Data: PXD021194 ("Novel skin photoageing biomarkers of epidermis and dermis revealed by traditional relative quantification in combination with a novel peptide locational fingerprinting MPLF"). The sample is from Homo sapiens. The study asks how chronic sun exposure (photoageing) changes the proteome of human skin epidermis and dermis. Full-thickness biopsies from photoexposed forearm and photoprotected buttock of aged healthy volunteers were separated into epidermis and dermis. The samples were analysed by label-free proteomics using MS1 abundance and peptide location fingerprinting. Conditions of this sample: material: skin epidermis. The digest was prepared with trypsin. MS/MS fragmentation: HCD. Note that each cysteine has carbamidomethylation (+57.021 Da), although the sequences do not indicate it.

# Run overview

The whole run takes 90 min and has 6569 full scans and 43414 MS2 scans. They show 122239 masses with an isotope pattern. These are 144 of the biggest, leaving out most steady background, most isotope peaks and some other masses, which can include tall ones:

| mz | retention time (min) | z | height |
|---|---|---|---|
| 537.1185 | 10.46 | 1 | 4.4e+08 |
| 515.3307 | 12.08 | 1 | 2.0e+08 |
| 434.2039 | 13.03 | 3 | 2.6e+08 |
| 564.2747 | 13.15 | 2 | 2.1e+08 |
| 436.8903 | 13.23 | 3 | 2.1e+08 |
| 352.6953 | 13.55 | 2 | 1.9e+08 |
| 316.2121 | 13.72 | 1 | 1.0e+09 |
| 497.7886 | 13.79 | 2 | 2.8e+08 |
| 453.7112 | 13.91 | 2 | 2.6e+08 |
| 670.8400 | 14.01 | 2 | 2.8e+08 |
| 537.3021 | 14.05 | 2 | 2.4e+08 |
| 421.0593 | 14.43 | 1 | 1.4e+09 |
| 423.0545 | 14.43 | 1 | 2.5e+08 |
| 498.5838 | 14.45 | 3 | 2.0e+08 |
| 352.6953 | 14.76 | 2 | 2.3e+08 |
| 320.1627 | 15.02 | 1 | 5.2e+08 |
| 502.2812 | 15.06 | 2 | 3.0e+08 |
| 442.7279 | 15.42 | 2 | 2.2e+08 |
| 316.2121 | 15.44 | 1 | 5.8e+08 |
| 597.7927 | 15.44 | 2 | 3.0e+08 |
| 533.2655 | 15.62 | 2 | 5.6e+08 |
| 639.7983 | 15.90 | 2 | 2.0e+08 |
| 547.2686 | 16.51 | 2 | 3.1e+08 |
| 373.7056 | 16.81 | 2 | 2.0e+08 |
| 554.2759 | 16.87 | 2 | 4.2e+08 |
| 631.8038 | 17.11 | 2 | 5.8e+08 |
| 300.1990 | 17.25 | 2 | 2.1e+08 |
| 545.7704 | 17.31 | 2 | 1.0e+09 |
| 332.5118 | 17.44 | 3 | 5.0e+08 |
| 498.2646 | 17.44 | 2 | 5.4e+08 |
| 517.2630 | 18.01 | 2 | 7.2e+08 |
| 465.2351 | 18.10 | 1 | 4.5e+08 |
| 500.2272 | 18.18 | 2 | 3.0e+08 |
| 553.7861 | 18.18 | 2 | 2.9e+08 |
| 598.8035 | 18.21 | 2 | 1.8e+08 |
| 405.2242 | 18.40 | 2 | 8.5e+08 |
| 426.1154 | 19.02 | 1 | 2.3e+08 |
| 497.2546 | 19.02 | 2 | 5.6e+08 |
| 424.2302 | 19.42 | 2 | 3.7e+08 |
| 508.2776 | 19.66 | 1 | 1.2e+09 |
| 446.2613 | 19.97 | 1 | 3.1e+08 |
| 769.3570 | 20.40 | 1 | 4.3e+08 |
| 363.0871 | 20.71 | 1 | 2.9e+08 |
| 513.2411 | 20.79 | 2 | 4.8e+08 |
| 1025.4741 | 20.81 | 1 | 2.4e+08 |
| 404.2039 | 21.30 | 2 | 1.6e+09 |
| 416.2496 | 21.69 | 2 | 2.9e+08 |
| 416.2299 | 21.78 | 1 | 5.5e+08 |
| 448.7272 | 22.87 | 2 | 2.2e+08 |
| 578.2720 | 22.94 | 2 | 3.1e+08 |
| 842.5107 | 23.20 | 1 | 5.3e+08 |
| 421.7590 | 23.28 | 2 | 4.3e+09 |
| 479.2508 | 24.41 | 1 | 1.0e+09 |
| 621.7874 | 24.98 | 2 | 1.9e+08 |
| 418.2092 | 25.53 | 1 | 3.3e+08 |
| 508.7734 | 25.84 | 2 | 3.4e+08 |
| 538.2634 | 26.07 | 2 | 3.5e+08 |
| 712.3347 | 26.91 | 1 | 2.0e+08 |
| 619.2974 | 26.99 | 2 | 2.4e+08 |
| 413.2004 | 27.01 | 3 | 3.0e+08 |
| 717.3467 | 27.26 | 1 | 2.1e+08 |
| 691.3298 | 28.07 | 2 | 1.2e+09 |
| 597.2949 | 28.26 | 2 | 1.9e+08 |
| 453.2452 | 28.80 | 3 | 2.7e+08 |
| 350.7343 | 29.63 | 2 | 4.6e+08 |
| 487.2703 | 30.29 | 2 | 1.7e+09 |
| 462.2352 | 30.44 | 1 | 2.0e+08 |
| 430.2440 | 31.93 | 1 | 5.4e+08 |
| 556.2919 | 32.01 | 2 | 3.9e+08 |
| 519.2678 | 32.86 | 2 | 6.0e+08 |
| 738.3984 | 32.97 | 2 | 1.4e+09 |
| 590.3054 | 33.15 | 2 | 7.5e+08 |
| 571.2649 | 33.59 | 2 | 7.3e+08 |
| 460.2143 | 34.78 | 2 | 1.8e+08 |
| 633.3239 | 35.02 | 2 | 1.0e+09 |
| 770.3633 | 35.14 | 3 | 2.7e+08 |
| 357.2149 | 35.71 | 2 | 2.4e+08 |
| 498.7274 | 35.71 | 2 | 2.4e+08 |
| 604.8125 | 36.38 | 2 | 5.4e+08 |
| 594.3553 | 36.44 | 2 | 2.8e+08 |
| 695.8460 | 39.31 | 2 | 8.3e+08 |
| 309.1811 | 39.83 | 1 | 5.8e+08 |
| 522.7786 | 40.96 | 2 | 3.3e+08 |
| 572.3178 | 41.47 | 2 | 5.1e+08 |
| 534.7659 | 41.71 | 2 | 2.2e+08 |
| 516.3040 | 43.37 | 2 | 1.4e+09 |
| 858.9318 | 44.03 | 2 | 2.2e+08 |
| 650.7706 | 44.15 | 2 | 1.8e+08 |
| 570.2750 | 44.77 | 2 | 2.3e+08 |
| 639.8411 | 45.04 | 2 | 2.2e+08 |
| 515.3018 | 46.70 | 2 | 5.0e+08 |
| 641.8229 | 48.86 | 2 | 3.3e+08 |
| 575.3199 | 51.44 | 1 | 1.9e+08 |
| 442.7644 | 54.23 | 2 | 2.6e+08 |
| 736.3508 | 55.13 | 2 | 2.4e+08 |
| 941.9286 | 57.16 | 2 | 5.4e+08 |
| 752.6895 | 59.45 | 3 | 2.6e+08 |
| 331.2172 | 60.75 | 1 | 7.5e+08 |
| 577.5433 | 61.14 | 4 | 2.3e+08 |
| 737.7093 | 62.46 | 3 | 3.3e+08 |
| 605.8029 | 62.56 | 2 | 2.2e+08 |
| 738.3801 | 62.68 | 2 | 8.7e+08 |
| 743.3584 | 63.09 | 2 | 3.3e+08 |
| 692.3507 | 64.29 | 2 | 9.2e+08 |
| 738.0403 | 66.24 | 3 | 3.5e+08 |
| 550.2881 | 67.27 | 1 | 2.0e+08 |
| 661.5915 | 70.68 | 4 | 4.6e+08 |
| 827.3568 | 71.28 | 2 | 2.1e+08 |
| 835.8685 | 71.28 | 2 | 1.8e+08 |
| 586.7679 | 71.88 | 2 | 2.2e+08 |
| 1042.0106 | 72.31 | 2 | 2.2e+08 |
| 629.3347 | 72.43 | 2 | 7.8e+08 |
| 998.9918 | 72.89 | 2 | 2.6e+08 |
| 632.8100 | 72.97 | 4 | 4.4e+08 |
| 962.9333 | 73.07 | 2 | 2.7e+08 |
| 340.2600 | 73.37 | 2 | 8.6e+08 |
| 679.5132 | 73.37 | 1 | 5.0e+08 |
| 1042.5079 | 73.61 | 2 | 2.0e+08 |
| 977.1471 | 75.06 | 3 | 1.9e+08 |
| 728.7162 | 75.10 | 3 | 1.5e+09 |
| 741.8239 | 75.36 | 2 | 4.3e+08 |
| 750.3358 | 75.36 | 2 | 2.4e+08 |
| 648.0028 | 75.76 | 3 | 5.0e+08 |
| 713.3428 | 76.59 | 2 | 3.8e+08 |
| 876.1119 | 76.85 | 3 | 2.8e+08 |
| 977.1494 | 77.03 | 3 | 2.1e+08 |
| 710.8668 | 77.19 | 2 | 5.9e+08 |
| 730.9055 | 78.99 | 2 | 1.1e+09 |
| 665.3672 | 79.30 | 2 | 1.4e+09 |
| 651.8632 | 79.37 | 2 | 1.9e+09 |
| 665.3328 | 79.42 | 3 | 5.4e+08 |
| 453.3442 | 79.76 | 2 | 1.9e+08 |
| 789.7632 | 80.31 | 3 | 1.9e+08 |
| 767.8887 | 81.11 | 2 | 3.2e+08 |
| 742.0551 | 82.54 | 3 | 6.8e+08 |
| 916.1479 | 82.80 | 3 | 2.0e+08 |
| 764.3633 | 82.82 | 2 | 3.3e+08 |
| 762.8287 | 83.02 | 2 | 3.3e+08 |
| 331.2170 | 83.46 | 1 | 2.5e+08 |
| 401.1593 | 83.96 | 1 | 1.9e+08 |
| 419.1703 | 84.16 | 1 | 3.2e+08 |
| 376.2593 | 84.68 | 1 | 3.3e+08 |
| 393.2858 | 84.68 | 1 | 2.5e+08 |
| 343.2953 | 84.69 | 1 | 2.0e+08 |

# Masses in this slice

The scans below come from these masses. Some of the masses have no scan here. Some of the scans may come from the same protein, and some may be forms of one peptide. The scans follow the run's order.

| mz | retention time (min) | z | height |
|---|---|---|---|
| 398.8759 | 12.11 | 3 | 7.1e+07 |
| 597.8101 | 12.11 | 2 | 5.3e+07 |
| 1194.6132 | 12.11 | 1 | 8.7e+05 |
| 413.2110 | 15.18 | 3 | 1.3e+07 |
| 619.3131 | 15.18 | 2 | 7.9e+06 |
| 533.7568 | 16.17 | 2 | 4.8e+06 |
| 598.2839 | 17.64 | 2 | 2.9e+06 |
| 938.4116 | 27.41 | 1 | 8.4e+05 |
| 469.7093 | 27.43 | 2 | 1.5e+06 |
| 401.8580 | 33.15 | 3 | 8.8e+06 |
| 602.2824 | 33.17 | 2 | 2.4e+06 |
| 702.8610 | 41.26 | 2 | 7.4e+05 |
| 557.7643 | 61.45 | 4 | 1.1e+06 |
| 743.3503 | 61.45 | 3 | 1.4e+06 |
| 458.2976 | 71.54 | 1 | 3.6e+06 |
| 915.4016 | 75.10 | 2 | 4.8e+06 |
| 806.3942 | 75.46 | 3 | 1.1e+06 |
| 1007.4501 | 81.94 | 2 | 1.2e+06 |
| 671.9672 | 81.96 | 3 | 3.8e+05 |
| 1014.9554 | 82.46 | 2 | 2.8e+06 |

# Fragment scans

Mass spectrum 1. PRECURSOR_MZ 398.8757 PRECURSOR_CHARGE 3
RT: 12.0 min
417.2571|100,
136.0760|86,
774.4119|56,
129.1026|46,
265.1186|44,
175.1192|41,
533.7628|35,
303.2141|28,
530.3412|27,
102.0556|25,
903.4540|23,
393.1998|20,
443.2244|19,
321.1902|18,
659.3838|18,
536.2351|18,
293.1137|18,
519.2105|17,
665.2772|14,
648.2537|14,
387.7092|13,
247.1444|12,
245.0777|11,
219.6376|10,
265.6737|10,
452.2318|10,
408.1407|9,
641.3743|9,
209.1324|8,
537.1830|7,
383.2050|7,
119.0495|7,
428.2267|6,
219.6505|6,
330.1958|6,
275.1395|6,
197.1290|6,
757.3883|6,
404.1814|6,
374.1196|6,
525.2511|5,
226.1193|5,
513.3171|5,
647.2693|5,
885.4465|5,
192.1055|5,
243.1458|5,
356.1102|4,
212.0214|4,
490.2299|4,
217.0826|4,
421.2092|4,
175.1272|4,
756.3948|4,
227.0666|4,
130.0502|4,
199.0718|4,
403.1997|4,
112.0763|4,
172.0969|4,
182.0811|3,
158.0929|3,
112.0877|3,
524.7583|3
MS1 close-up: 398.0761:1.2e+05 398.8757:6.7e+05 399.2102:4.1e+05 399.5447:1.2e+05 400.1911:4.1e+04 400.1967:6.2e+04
Suggested sequence: KYEDEINKR
Estimated confidence: 99%
Protein: Keratin, type II cytoskeletal 1 (KRT1, P04264) (or a close relative)
What each peak is:
m/z 175.1192: y1
m/z 303.2141: y2
m/z 417.2571: y3
m/z 209.1324: y3^2
m/z 530.3412: y4
m/z 265.6737: y4^2
m/z 659.3838: y5
m/z 330.1958: y5^2
m/z 774.4119: y6
m/z 387.7092: y6^2
m/z 903.4540: y7
m/z 452.2318: y7^2
m/z 533.7628: y8^2
m/z 421.2092: b3
m/z 536.2351: b4
m/z 665.2772: b5
m/z 158.0929: y1-NH3
m/z 513.3171: y4-NH3
m/z 641.3743: y5-H2O
m/z 321.1902: y5-H2O^2
m/z 756.3948: y6-H2O
m/z 757.3883: y6-NH3
m/z 885.4465: y7-H2O
m/z 443.2244: y7-H2O^2
m/z 524.7583: y8-H2O^2
m/z 525.2511: y8-NH3^2
m/z 275.1395: b2-NH3
m/z 403.1997: b3-H2O
m/z 404.1814: b3-NH3
m/z 519.2105: b4-NH3
m/z 647.2693: b5-H2O
m/z 648.2537: b5-NH3
m/z 393.1998: prec-NH3^3
m/z 217.0826: internal ED-CO
m/z 227.0666: internal ED-H2O
m/z 243.1458: internal NK
m/z 245.0777: internal ED
m/z 265.1186: internal YE-CO
m/z 293.1137: internal YE
m/z 356.1102: internal EDE-H2O
m/z 374.1196: internal EDE
m/z 408.1407: internal YED
m/z 537.1830: internal YEDE
m/z 102.0556: imm. E
m/z 112.0877: imm. R-NH3
m/z 136.0760: imm. Y

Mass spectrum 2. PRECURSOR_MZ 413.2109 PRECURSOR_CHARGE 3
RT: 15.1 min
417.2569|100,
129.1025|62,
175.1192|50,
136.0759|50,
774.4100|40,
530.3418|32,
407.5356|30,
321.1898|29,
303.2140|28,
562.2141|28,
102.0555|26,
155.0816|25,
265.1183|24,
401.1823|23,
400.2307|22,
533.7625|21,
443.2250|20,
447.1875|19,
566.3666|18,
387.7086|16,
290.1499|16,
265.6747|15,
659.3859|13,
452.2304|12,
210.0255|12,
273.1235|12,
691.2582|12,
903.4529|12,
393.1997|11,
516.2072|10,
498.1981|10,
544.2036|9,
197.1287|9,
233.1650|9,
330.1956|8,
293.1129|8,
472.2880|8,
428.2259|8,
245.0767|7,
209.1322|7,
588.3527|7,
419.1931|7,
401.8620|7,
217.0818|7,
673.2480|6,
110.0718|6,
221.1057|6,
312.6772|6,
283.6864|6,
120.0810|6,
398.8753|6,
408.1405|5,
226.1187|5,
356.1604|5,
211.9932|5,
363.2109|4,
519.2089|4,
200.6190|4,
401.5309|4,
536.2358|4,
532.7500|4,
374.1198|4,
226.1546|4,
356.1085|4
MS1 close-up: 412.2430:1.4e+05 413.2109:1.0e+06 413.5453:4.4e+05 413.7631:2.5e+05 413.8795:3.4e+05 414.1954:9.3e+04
Compared with scan 1, the neutral mass is about 43.01 Da heavier. The peaks in common include scan 1's y4^2, y5, y5^2, y6, y6^2, y7, y7^2 and y8^2.
Suggested sequence: (carb)-KYEDEINKR
Estimated confidence: 90%
Protein: Keratin, type II cytoskeletal 1 (KRT1, P04264) (or a close relative)
What each peak is:
m/z 175.1192: y1
m/z 303.2140: y2
m/z 417.2569: y3
m/z 209.1322: y3^2
m/z 530.3418: y4
m/z 265.6747: y4^2
m/z 659.3859: y5
m/z 330.1956: y5^2
m/z 774.4100: y6
m/z 387.7086: y6^2
m/z 903.4529: y7
m/z 452.2304: y7^2
m/z 533.7625: y8^2
m/z 400.2307: y3-NH3
m/z 200.6190: y3-NH3^2
m/z 321.1898: y5-H2O^2
m/z 443.2250: y7-H2O^2
m/z 447.1875: b3-NH3
m/z 562.2141: b4-NH3
m/z 691.2582: b5-NH3
m/z 407.5356: prec-NH3^3
m/z 217.0818: internal ED-CO
m/z 245.0767: internal ED
m/z 265.1183: internal YE-CO
m/z 293.1129: internal YE
m/z 356.1085: internal EDE-H2O
m/z 374.1198: internal EDE
m/z 408.1405: internal YED
m/z 102.0555: imm. E
m/z 136.0759: imm. Y

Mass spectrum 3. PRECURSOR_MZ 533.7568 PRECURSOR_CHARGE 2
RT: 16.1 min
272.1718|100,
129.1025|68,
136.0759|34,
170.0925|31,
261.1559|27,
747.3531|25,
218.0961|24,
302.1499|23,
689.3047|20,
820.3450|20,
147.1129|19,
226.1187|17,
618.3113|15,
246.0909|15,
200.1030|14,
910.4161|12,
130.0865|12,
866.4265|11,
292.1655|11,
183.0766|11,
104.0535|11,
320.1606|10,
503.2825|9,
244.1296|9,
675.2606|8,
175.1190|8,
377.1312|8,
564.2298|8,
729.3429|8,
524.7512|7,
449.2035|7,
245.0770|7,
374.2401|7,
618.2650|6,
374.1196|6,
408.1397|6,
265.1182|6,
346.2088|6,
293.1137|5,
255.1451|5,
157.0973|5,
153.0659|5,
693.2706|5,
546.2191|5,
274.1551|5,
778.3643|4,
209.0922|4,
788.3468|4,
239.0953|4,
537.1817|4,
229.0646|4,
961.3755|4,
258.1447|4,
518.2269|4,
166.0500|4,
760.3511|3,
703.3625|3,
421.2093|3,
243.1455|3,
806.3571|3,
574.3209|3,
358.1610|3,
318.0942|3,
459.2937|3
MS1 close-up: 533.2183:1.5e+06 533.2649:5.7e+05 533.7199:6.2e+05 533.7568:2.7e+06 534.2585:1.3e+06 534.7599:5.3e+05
Suggested sequence: (fo)-KYEDEINK
Estimated confidence: 90%
Protein: Keratin, type II cytoskeletal 1 (KRT1, P04264) (or a close relative)
What each peak is:
m/z 147.1129: y1
m/z 261.1559: y2
m/z 374.2401: y3
m/z 503.2825: y4
m/z 618.3113: y5
m/z 747.3531: y6
m/z 910.4161: y7
m/z 157.0973: b1
m/z 320.1606: b2
m/z 449.2035: b3
m/z 564.2298: b4
m/z 693.2706: b5
m/z 806.3571: b6
m/z 130.0865: y1-NH3
m/z 243.1455: y2-H2O
m/z 244.1296: y2-NH3
m/z 729.3429: y6-H2O
m/z 302.1499: b2-H2O
m/z 546.2191: b4-H2O
m/z 675.2606: b5-H2O
m/z 788.3468: b6-H2O
m/z 129.1025: a1
m/z 292.1655: a2
m/z 421.2093: a3
m/z 778.3643: a6
m/z 524.7512: prec-H2O^2
m/z 245.0770: internal ED
m/z 265.1182: internal YE-CO
m/z 293.1137: internal YE
m/z 358.1610: internal DEI
m/z 374.1196: internal EDE
m/z 408.1397: internal YED
m/z 537.1817: internal YEDE
m/z 136.0759: imm. Y

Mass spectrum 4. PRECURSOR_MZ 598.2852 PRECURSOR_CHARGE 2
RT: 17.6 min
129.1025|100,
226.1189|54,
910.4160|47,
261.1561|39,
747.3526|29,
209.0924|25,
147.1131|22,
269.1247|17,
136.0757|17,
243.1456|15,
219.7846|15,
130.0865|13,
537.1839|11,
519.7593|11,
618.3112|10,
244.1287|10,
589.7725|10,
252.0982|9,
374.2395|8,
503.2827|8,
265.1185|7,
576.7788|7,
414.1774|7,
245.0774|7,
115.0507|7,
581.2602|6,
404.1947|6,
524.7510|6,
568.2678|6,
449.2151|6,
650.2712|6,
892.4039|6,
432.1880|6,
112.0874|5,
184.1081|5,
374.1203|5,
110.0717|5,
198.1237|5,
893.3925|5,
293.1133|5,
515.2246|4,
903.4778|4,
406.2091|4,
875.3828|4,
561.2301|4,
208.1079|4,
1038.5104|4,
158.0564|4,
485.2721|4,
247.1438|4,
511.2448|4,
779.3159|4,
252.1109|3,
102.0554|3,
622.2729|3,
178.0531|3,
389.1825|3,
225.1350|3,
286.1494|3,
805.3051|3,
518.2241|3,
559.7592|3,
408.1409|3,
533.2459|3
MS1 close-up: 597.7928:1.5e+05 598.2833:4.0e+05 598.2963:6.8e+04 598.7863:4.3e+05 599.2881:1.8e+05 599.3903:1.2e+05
Relative to scan 3, this peptide measures about 129.06 Da heavier. Recurring here: that scan's y1, y2, y3, y4, y5, y6 and y7. Shifted by that mass: scan 3's b1 to 286.1494 (b2 here), b2 to 449.2151 (b3 here).
Suggested sequence: (carb)-NKYEDEINK
Estimated confidence: 90%
Protein: Keratin, type II cytoskeletal 1 (KRT1, P04264) (or a close relative)
What each peak is:
m/z 147.1131: y1
m/z 261.1561: y2
m/z 374.2395: y3
m/z 503.2827: y4
m/z 618.3112: y5
m/z 747.3526: y6
m/z 910.4160: y7
m/z 1038.5104: y8
m/z 519.7593: y8^2
m/z 158.0564: b1
m/z 286.1494: b2
m/z 449.2151: b3
m/z 129.1025: y1-H2O
m/z 130.0865: y1-NH3
m/z 243.1456: y2-H2O
m/z 244.1287: y2-NH3
m/z 485.2721: y4-H2O
m/z 892.4039: y7-H2O
m/z 893.3925: y7-NH3
m/z 511.2448: y8-NH3^2
m/z 269.1247: b2-NH3
m/z 432.1880: b3-NH3
m/z 561.2301: b4-NH3
m/z 805.3051: b6-NH3
m/z 589.7725: prec-NH3^2
m/z 245.0774: internal ED
m/z 265.1185: internal YE-CO
m/z 293.1133: internal YE
m/z 374.1203: internal EDE
m/z 408.1409: internal YED
m/z 537.1839: internal YEDE
m/z 102.0554: imm. E
m/z 136.0757: imm. Y

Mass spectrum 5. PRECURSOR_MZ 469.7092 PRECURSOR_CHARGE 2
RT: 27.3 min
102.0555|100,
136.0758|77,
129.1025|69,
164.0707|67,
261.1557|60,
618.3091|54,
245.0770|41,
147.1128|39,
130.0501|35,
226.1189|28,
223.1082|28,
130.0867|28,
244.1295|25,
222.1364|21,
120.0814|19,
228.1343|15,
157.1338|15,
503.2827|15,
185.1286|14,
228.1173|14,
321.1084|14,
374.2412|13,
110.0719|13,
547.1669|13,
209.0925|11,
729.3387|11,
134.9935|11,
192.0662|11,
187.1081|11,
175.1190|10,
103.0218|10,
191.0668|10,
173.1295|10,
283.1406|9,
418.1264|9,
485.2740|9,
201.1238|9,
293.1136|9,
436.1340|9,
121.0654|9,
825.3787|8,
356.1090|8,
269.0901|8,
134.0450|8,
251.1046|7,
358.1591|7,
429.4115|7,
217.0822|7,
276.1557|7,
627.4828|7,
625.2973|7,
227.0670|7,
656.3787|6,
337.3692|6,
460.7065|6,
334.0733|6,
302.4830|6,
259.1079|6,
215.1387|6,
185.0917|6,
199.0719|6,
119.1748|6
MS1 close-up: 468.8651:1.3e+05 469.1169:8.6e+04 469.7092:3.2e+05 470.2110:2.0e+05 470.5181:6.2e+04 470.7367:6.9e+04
Relative to scan 3, the neutral mass is about 128.10 Da lighter. Shared peaks include scan 3's y1, y2, y3, y4 and y5. Shifted by that mass: that scan's b2 to 192.0662 (b1 here), b3 to 321.1084 (b2 here), b4 to 436.1340 (b3 here).
Suggested sequence: (fo)-YEDEINK
Estimated confidence: 85%
Close rivals: something else (15%)
Protein: Keratin, type II cytoskeletal 1 (KRT1, P04264) (or a close relative)
What each peak is:
m/z 147.1128: y1
m/z 261.1557: y2
m/z 374.2412: y3
m/z 503.2827: y4
m/z 618.3091: y5
m/z 192.0662: b1
m/z 321.1084: b2
m/z 436.1340: b3
m/z 129.1025: y1-H2O
m/z 130.0867: y1-NH3
m/z 244.1295: y2-NH3
m/z 485.2740: y4-H2O
m/z 729.3387: y6-H2O
m/z 418.1264: b3-H2O
m/z 547.1669: b4-H2O
m/z 164.0707: a1
m/z 293.1136: a2
m/z 460.7065: prec-H2O^2
m/z 217.0822: internal ED-CO
m/z 227.0670: internal ED-H2O
m/z 228.1343: internal IN
m/z 245.0770: internal ED
m/z 358.1591: internal DEI
m/z 102.0555: imm. E
m/z 136.0758: imm. Y

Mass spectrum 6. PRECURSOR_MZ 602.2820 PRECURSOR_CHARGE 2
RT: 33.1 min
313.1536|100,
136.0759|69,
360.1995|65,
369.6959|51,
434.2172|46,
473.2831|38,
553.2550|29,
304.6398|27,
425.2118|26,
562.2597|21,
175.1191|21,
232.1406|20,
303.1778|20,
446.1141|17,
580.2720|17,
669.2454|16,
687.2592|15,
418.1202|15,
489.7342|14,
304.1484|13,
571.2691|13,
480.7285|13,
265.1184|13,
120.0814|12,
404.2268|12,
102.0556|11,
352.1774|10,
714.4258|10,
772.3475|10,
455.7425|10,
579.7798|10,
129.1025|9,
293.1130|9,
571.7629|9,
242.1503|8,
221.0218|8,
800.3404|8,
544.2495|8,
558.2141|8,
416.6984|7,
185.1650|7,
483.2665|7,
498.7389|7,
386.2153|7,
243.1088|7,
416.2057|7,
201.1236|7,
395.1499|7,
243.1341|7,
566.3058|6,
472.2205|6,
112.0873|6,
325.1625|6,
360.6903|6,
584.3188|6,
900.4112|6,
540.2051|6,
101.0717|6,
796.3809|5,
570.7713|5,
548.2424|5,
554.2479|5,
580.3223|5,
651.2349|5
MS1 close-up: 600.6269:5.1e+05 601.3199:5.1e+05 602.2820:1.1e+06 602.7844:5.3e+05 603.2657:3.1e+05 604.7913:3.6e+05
Suggested sequence: YEELQITAGR with an aluminium ion in place of three protons (+23.958 Da) (unlocalised)
Estimated confidence: 90%
Protein: Keratin, type II cytoskeletal 1 (KRT1, P04264) (or a close relative)
What each peak is:
m/z 175.1191: y1
m/z 232.1406: y2
m/z 303.1778: y3
m/z 404.2268: y4
m/z 293.1130: b2
m/z 446.1141: b3
m/z 687.2592: b5
m/z 800.3404: b6
m/z 386.2153: y4-H2O
m/z 669.2454: b5-H2O
m/z 265.1184: a2
m/z 418.1202: a3
m/z 772.3475: a6
m/z 395.1499: internal E(al)LQ
m/z 101.0717: imm. Q
m/z 102.0556: imm. E
m/z 112.0873: imm. R-NH3
m/z 136.0759: imm. Y

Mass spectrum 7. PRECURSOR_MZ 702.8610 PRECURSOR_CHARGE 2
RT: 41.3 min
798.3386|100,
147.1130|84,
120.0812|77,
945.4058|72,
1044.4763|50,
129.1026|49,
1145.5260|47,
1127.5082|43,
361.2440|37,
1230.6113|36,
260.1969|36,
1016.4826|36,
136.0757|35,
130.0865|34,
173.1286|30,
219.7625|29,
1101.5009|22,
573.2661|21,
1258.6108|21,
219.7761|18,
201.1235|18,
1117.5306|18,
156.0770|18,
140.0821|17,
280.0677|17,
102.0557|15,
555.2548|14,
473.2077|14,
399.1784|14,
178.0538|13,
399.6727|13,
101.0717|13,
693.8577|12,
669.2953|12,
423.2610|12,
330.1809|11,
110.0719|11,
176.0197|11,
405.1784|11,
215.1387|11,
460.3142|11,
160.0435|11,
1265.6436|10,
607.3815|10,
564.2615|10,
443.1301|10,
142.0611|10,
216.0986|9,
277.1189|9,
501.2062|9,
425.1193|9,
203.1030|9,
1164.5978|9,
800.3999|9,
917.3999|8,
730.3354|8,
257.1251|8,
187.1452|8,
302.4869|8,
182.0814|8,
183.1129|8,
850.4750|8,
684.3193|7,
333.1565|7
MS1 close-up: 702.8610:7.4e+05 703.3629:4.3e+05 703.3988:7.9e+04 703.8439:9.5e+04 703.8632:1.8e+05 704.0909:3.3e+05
Suggested sequence: none found

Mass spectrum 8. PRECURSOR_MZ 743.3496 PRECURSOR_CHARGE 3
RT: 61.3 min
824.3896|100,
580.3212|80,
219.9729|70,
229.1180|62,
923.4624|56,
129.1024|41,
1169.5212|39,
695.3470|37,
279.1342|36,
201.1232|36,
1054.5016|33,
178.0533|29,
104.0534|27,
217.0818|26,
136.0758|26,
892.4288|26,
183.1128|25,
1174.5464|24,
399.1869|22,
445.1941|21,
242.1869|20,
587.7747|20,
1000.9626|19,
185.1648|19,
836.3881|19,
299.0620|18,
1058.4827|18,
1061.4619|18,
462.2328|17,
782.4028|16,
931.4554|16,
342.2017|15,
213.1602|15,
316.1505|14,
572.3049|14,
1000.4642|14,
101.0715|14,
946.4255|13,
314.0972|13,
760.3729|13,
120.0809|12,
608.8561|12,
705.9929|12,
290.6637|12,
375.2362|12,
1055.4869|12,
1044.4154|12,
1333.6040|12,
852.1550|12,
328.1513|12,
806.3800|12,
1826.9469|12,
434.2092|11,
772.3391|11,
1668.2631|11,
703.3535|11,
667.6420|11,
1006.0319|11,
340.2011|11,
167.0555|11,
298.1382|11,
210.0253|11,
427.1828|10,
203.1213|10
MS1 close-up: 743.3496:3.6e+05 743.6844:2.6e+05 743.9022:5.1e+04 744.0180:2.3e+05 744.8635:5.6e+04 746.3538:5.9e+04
Suggested sequence: LDSELKNMQDMVEDYRNK
Estimated confidence: 99%
Protein: Keratin, type II cytoskeletal 1 (KRT1, P04264) (or a close relative)
What each peak is:
m/z 580.3212: y4
m/z 290.6637: y4^2
m/z 695.3470: y5
m/z 824.3896: y6
m/z 923.4624: y7
m/z 462.2328: y7^2
m/z 1054.5016: y8
m/z 1169.5212: y9
m/z 892.4288: y14^2
m/z 1000.4642: y16^2
m/z 229.1180: b2
m/z 316.1505: b3
m/z 445.1941: b4
m/z 931.4554: b8
m/z 1174.5464: b10
m/z 587.7747: b10^2
m/z 129.1024: y1-H2O
m/z 806.3800: y6-H2O
m/z 298.1382: b3-H2O
m/z 427.1828: b4-H2O
m/z 782.4028: b7-H2O
m/z 201.1232: a2
m/z 217.0818: internal SE
m/z 242.1869: internal LK
m/z 101.0715: imm. Q
m/z 104.0534: imm. M
m/z 136.0758: imm. Y
m/z 1000.9626: y16^2 13C

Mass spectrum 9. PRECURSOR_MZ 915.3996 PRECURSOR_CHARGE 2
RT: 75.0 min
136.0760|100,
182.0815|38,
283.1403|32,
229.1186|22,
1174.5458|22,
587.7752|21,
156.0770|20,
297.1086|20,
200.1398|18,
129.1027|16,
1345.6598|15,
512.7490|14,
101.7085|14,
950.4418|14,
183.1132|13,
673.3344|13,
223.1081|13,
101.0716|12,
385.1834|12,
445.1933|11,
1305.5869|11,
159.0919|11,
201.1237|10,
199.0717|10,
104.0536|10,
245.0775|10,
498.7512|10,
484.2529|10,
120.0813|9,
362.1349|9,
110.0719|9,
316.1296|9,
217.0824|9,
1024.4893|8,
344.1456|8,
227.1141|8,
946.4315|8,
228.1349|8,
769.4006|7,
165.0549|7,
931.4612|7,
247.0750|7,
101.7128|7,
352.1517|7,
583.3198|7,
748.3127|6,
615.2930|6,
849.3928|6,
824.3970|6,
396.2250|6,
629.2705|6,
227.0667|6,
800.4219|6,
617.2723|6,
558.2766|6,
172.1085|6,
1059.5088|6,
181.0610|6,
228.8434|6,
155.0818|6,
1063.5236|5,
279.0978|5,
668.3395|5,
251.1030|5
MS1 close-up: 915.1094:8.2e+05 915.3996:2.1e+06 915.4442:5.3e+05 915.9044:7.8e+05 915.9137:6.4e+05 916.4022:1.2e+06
Compared with scan 8, the neutral mass is about 398.24 Da lighter. The peaks in common include that scan's b2, b4, b8, b10 and b10^2. Shifted by that mass: scan 8's y4 to 182.0815 (y1 here), y5 to 297.1086 (y2 here).
Suggested sequence: LDSELKNMQDMVEDY
Estimated confidence: 99%
Protein: Keratin, type II cytoskeletal 1 (KRT1, P04264) (or a close relative)
What each peak is:
m/z 182.0815: y1
m/z 297.1086: y2
m/z 229.1186: b2
m/z 445.1933: b4
m/z 558.2766: b5
m/z 800.4219: b7
m/z 931.4612: b8
m/z 1059.5088: b9
m/z 1174.5458: b10
m/z 587.7752: b10^2
m/z 1305.5869: b11
m/z 279.0978: y2-H2O
m/z 201.1237: a2
m/z 344.1456: internal VED
m/z 101.0716: imm. Q
m/z 104.0536: imm. M
m/z 136.0760: imm. Y

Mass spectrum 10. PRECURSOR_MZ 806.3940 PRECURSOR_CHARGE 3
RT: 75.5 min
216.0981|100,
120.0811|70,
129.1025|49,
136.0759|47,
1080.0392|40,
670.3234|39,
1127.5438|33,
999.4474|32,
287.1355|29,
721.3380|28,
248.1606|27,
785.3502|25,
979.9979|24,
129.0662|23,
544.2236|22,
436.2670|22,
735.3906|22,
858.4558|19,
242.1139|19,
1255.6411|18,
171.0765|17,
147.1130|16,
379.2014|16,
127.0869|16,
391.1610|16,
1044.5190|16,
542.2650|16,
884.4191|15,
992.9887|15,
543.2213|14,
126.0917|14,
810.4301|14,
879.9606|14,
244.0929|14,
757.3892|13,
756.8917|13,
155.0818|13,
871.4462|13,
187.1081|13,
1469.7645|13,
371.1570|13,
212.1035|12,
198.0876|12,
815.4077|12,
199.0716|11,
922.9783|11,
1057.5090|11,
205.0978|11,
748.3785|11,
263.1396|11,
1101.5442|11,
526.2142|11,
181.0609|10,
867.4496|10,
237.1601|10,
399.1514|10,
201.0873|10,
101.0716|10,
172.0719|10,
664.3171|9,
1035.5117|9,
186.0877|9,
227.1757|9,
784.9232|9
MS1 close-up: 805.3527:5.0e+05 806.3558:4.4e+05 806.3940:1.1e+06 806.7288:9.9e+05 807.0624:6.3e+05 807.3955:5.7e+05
Suggested sequence: unknown

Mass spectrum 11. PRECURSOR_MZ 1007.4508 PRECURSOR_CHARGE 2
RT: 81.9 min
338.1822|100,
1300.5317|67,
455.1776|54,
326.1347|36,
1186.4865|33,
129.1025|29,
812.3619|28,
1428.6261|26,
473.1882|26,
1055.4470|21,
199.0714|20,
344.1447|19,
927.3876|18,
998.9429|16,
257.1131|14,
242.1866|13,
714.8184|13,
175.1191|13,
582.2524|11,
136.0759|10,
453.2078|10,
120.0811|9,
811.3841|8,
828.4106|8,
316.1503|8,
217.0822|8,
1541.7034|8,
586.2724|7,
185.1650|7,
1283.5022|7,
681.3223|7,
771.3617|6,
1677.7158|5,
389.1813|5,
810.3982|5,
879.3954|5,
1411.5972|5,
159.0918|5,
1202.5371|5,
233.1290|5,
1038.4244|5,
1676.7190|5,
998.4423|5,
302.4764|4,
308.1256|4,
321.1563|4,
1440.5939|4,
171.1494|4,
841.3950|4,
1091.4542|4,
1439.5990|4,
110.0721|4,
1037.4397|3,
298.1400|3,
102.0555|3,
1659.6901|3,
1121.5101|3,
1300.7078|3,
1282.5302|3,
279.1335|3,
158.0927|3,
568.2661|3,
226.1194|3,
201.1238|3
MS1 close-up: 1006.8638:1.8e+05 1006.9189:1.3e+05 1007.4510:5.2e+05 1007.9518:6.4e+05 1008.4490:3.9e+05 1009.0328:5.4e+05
Suggested sequence: (fo)-LDSELKNMQDMVEDYR
Estimated confidence: 90%
Protein: Keratin, type II cytoskeletal 1 (KRT1, P04264) (or a close relative)
What each peak is:
m/z 175.1191: y1
m/z 338.1822: y2
m/z 453.2078: y3
m/z 582.2524: y4
m/z 681.3223: y5
m/z 812.3619: y6
m/z 927.3876: y7
m/z 1055.4470: y8
m/z 1186.4865: y9
m/z 1300.5317: y10
m/z 1428.6261: y11
m/z 714.8184: y11^2
m/z 1541.7034: y12
m/z 771.3617: y12^2
m/z 879.3954: y14^2
m/z 257.1131: b2
m/z 344.1447: b3
m/z 473.1882: b4
m/z 586.2724: b5
m/z 828.4106: b7
m/z 1202.5371: b10
m/z 1676.7190: b14
m/z 158.0927: y1-NH3
m/z 321.1563: y2-NH3
m/z 1037.4397: y8-H2O
m/z 1038.4244: y8-NH3
m/z 1282.5302: y10-H2O
m/z 1283.5022: y10-NH3
m/z 1411.5972: y11-NH3
m/z 326.1347: b3-H2O
m/z 455.1776: b4-H2O
m/z 568.2661: b5-H2O
m/z 810.3982: b7-H2O
m/z 811.3841: b7-NH3
m/z 1659.6901: b14-NH3
m/z 316.1503: a3
m/z 998.4423: prec-H2O^2
m/z 998.9429: prec-NH3^2
m/z 199.0714: internal SE-H2O
m/z 217.0822: internal SE
m/z 242.1866: internal LK
m/z 102.0555: imm. E
m/z 136.0759: imm. Y
m/z 1677.7158: b14 13C

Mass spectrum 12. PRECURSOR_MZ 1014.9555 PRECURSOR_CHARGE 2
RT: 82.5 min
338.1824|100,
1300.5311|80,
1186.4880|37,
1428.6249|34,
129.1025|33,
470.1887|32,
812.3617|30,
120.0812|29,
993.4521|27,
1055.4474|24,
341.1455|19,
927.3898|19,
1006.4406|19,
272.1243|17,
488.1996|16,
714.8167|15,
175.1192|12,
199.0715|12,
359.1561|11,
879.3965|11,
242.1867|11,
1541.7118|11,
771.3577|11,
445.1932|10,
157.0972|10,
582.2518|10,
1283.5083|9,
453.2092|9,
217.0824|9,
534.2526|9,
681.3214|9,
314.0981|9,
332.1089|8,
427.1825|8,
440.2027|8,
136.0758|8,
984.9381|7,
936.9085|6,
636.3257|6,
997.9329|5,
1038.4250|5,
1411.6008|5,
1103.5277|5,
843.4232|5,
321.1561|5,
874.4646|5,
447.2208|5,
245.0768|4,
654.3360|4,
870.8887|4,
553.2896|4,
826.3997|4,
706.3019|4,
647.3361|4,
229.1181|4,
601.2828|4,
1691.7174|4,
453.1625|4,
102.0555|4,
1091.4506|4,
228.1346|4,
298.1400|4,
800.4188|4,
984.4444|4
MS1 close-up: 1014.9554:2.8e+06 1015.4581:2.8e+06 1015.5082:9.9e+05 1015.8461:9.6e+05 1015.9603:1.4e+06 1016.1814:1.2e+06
Against scan 11, the neutral mass is about 15.01 Da heavier. Shared peaks include that scan's y8, y9, y10, y11, y11^2, y12, y12^2 and y14^2. Moved by the same mass: that scan's b2 to 272.1243, b3 to 359.1561, b4 to 488.1996, b5 to 601.2828, b7 to 843.4232.
Suggested sequence: (carb)-LDSELKNMQDMVEDYR
Estimated confidence: 90%
Protein: Keratin, type II cytoskeletal 1 (KRT1, P04264) (or a close relative)
What each peak is:
m/z 175.1192: y1
m/z 338.1824: y2
m/z 453.2092: y3
m/z 582.2518: y4
m/z 681.3214: y5
m/z 812.3617: y6
m/z 927.3898: y7
m/z 1055.4474: y8
m/z 1186.4880: y9
m/z 1300.5311: y10
m/z 1428.6249: y11
m/z 714.8167: y11^2
m/z 1541.7118: y12
m/z 771.3577: y12^2
m/z 879.3965: y14^2
m/z 936.9085: y15^2
m/z 157.0972: b1
m/z 272.1243: b2
m/z 359.1561: b3
m/z 488.1996: b4
m/z 601.2828: b5
m/z 843.4232: b7
m/z 1691.7174: b14
m/z 321.1561: y2-NH3
m/z 1038.4250: y8-NH3
m/z 1283.5083: y10-NH3
m/z 1411.6008: y11-NH3
m/z 706.3019: y11-NH3^2
m/z 870.8887: y14-NH3^2
m/z 341.1455: b3-H2O
m/z 470.1887: b4-H2O
m/z 826.3997: b7-NH3
m/z 129.1025: a1
m/z 1006.4406: prec-NH3^2
m/z 199.0715: internal SE-H2O
m/z 217.0824: internal SE
m/z 229.1181: internal VE
m/z 242.1867: internal LK
m/z 245.0768: internal ED
m/z 314.0981: internal DSE-H2O
m/z 332.1089: internal DSE
m/z 445.1932: internal DSEL
m/z 102.0555: imm. E
m/z 136.0758: imm. Y

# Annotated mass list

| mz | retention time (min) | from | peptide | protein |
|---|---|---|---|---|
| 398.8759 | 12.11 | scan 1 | KYEDEINKR | KRT1 (or a close relative) |
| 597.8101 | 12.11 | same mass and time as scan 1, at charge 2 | KYEDEINKR | KRT1 (or a close relative) |
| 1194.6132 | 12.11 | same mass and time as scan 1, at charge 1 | KYEDEINKR | KRT1 (or a close relative) |
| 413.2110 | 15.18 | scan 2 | (carb)-KYEDEINKR | KRT1 (or a close relative) |
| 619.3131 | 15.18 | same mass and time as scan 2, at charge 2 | (carb)-KYEDEINKR | KRT1 (or a close relative) |
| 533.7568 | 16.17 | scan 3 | (fo)-KYEDEINK | KRT1 (or a close relative) |
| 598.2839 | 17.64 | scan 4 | (carb)-NKYEDEINK | KRT1 (or a close relative) |
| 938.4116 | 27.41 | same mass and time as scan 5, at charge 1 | (fo)-YEDEINK | KRT1 (or a close relative) |
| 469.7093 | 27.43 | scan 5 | (fo)-YEDEINK | KRT1 (or a close relative) |
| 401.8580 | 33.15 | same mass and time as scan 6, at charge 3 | YEELQITAGR plus an aluminium ion in place of three protons (+23.958 Da), site not determined | KRT1 (or a close relative) |
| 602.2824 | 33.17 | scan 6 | YEELQITAGR and an aluminium ion in place of three protons (+23.958 Da), position not fixed by the fragments | KRT1 (or a close relative) |
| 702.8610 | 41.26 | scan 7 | unassigned | - |
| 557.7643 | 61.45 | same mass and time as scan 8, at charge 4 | LDSELKNMQDMVEDYRNK | KRT1 (or a close relative) |
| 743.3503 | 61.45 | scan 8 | LDSELKNMQDMVEDYRNK | KRT1 (or a close relative) |
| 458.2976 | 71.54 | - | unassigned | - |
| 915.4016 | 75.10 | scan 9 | LDSELKNMQDMVEDY | KRT1 (or a close relative) |
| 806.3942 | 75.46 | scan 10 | unassigned | - |
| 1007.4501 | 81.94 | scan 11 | (fo)-LDSELKNMQDMVEDYR | KRT1 (or a close relative) |
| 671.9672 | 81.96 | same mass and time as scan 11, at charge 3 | (fo)-LDSELKNMQDMVEDYR | KRT1 (or a close relative) |
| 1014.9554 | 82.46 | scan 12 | (carb)-LDSELKNMQDMVEDYR | KRT1 (or a close relative) |

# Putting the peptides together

- Scans 1, 2, 3, 4, 5, 6, 8, 9, 11 and 12: 8 peptides of Keratin, type II cytoskeletal 1 (KRT1, P04264). These scans cover residues 252-277 and 377-386 of its 644 residues. 5 of the peptides could also come from a close relative.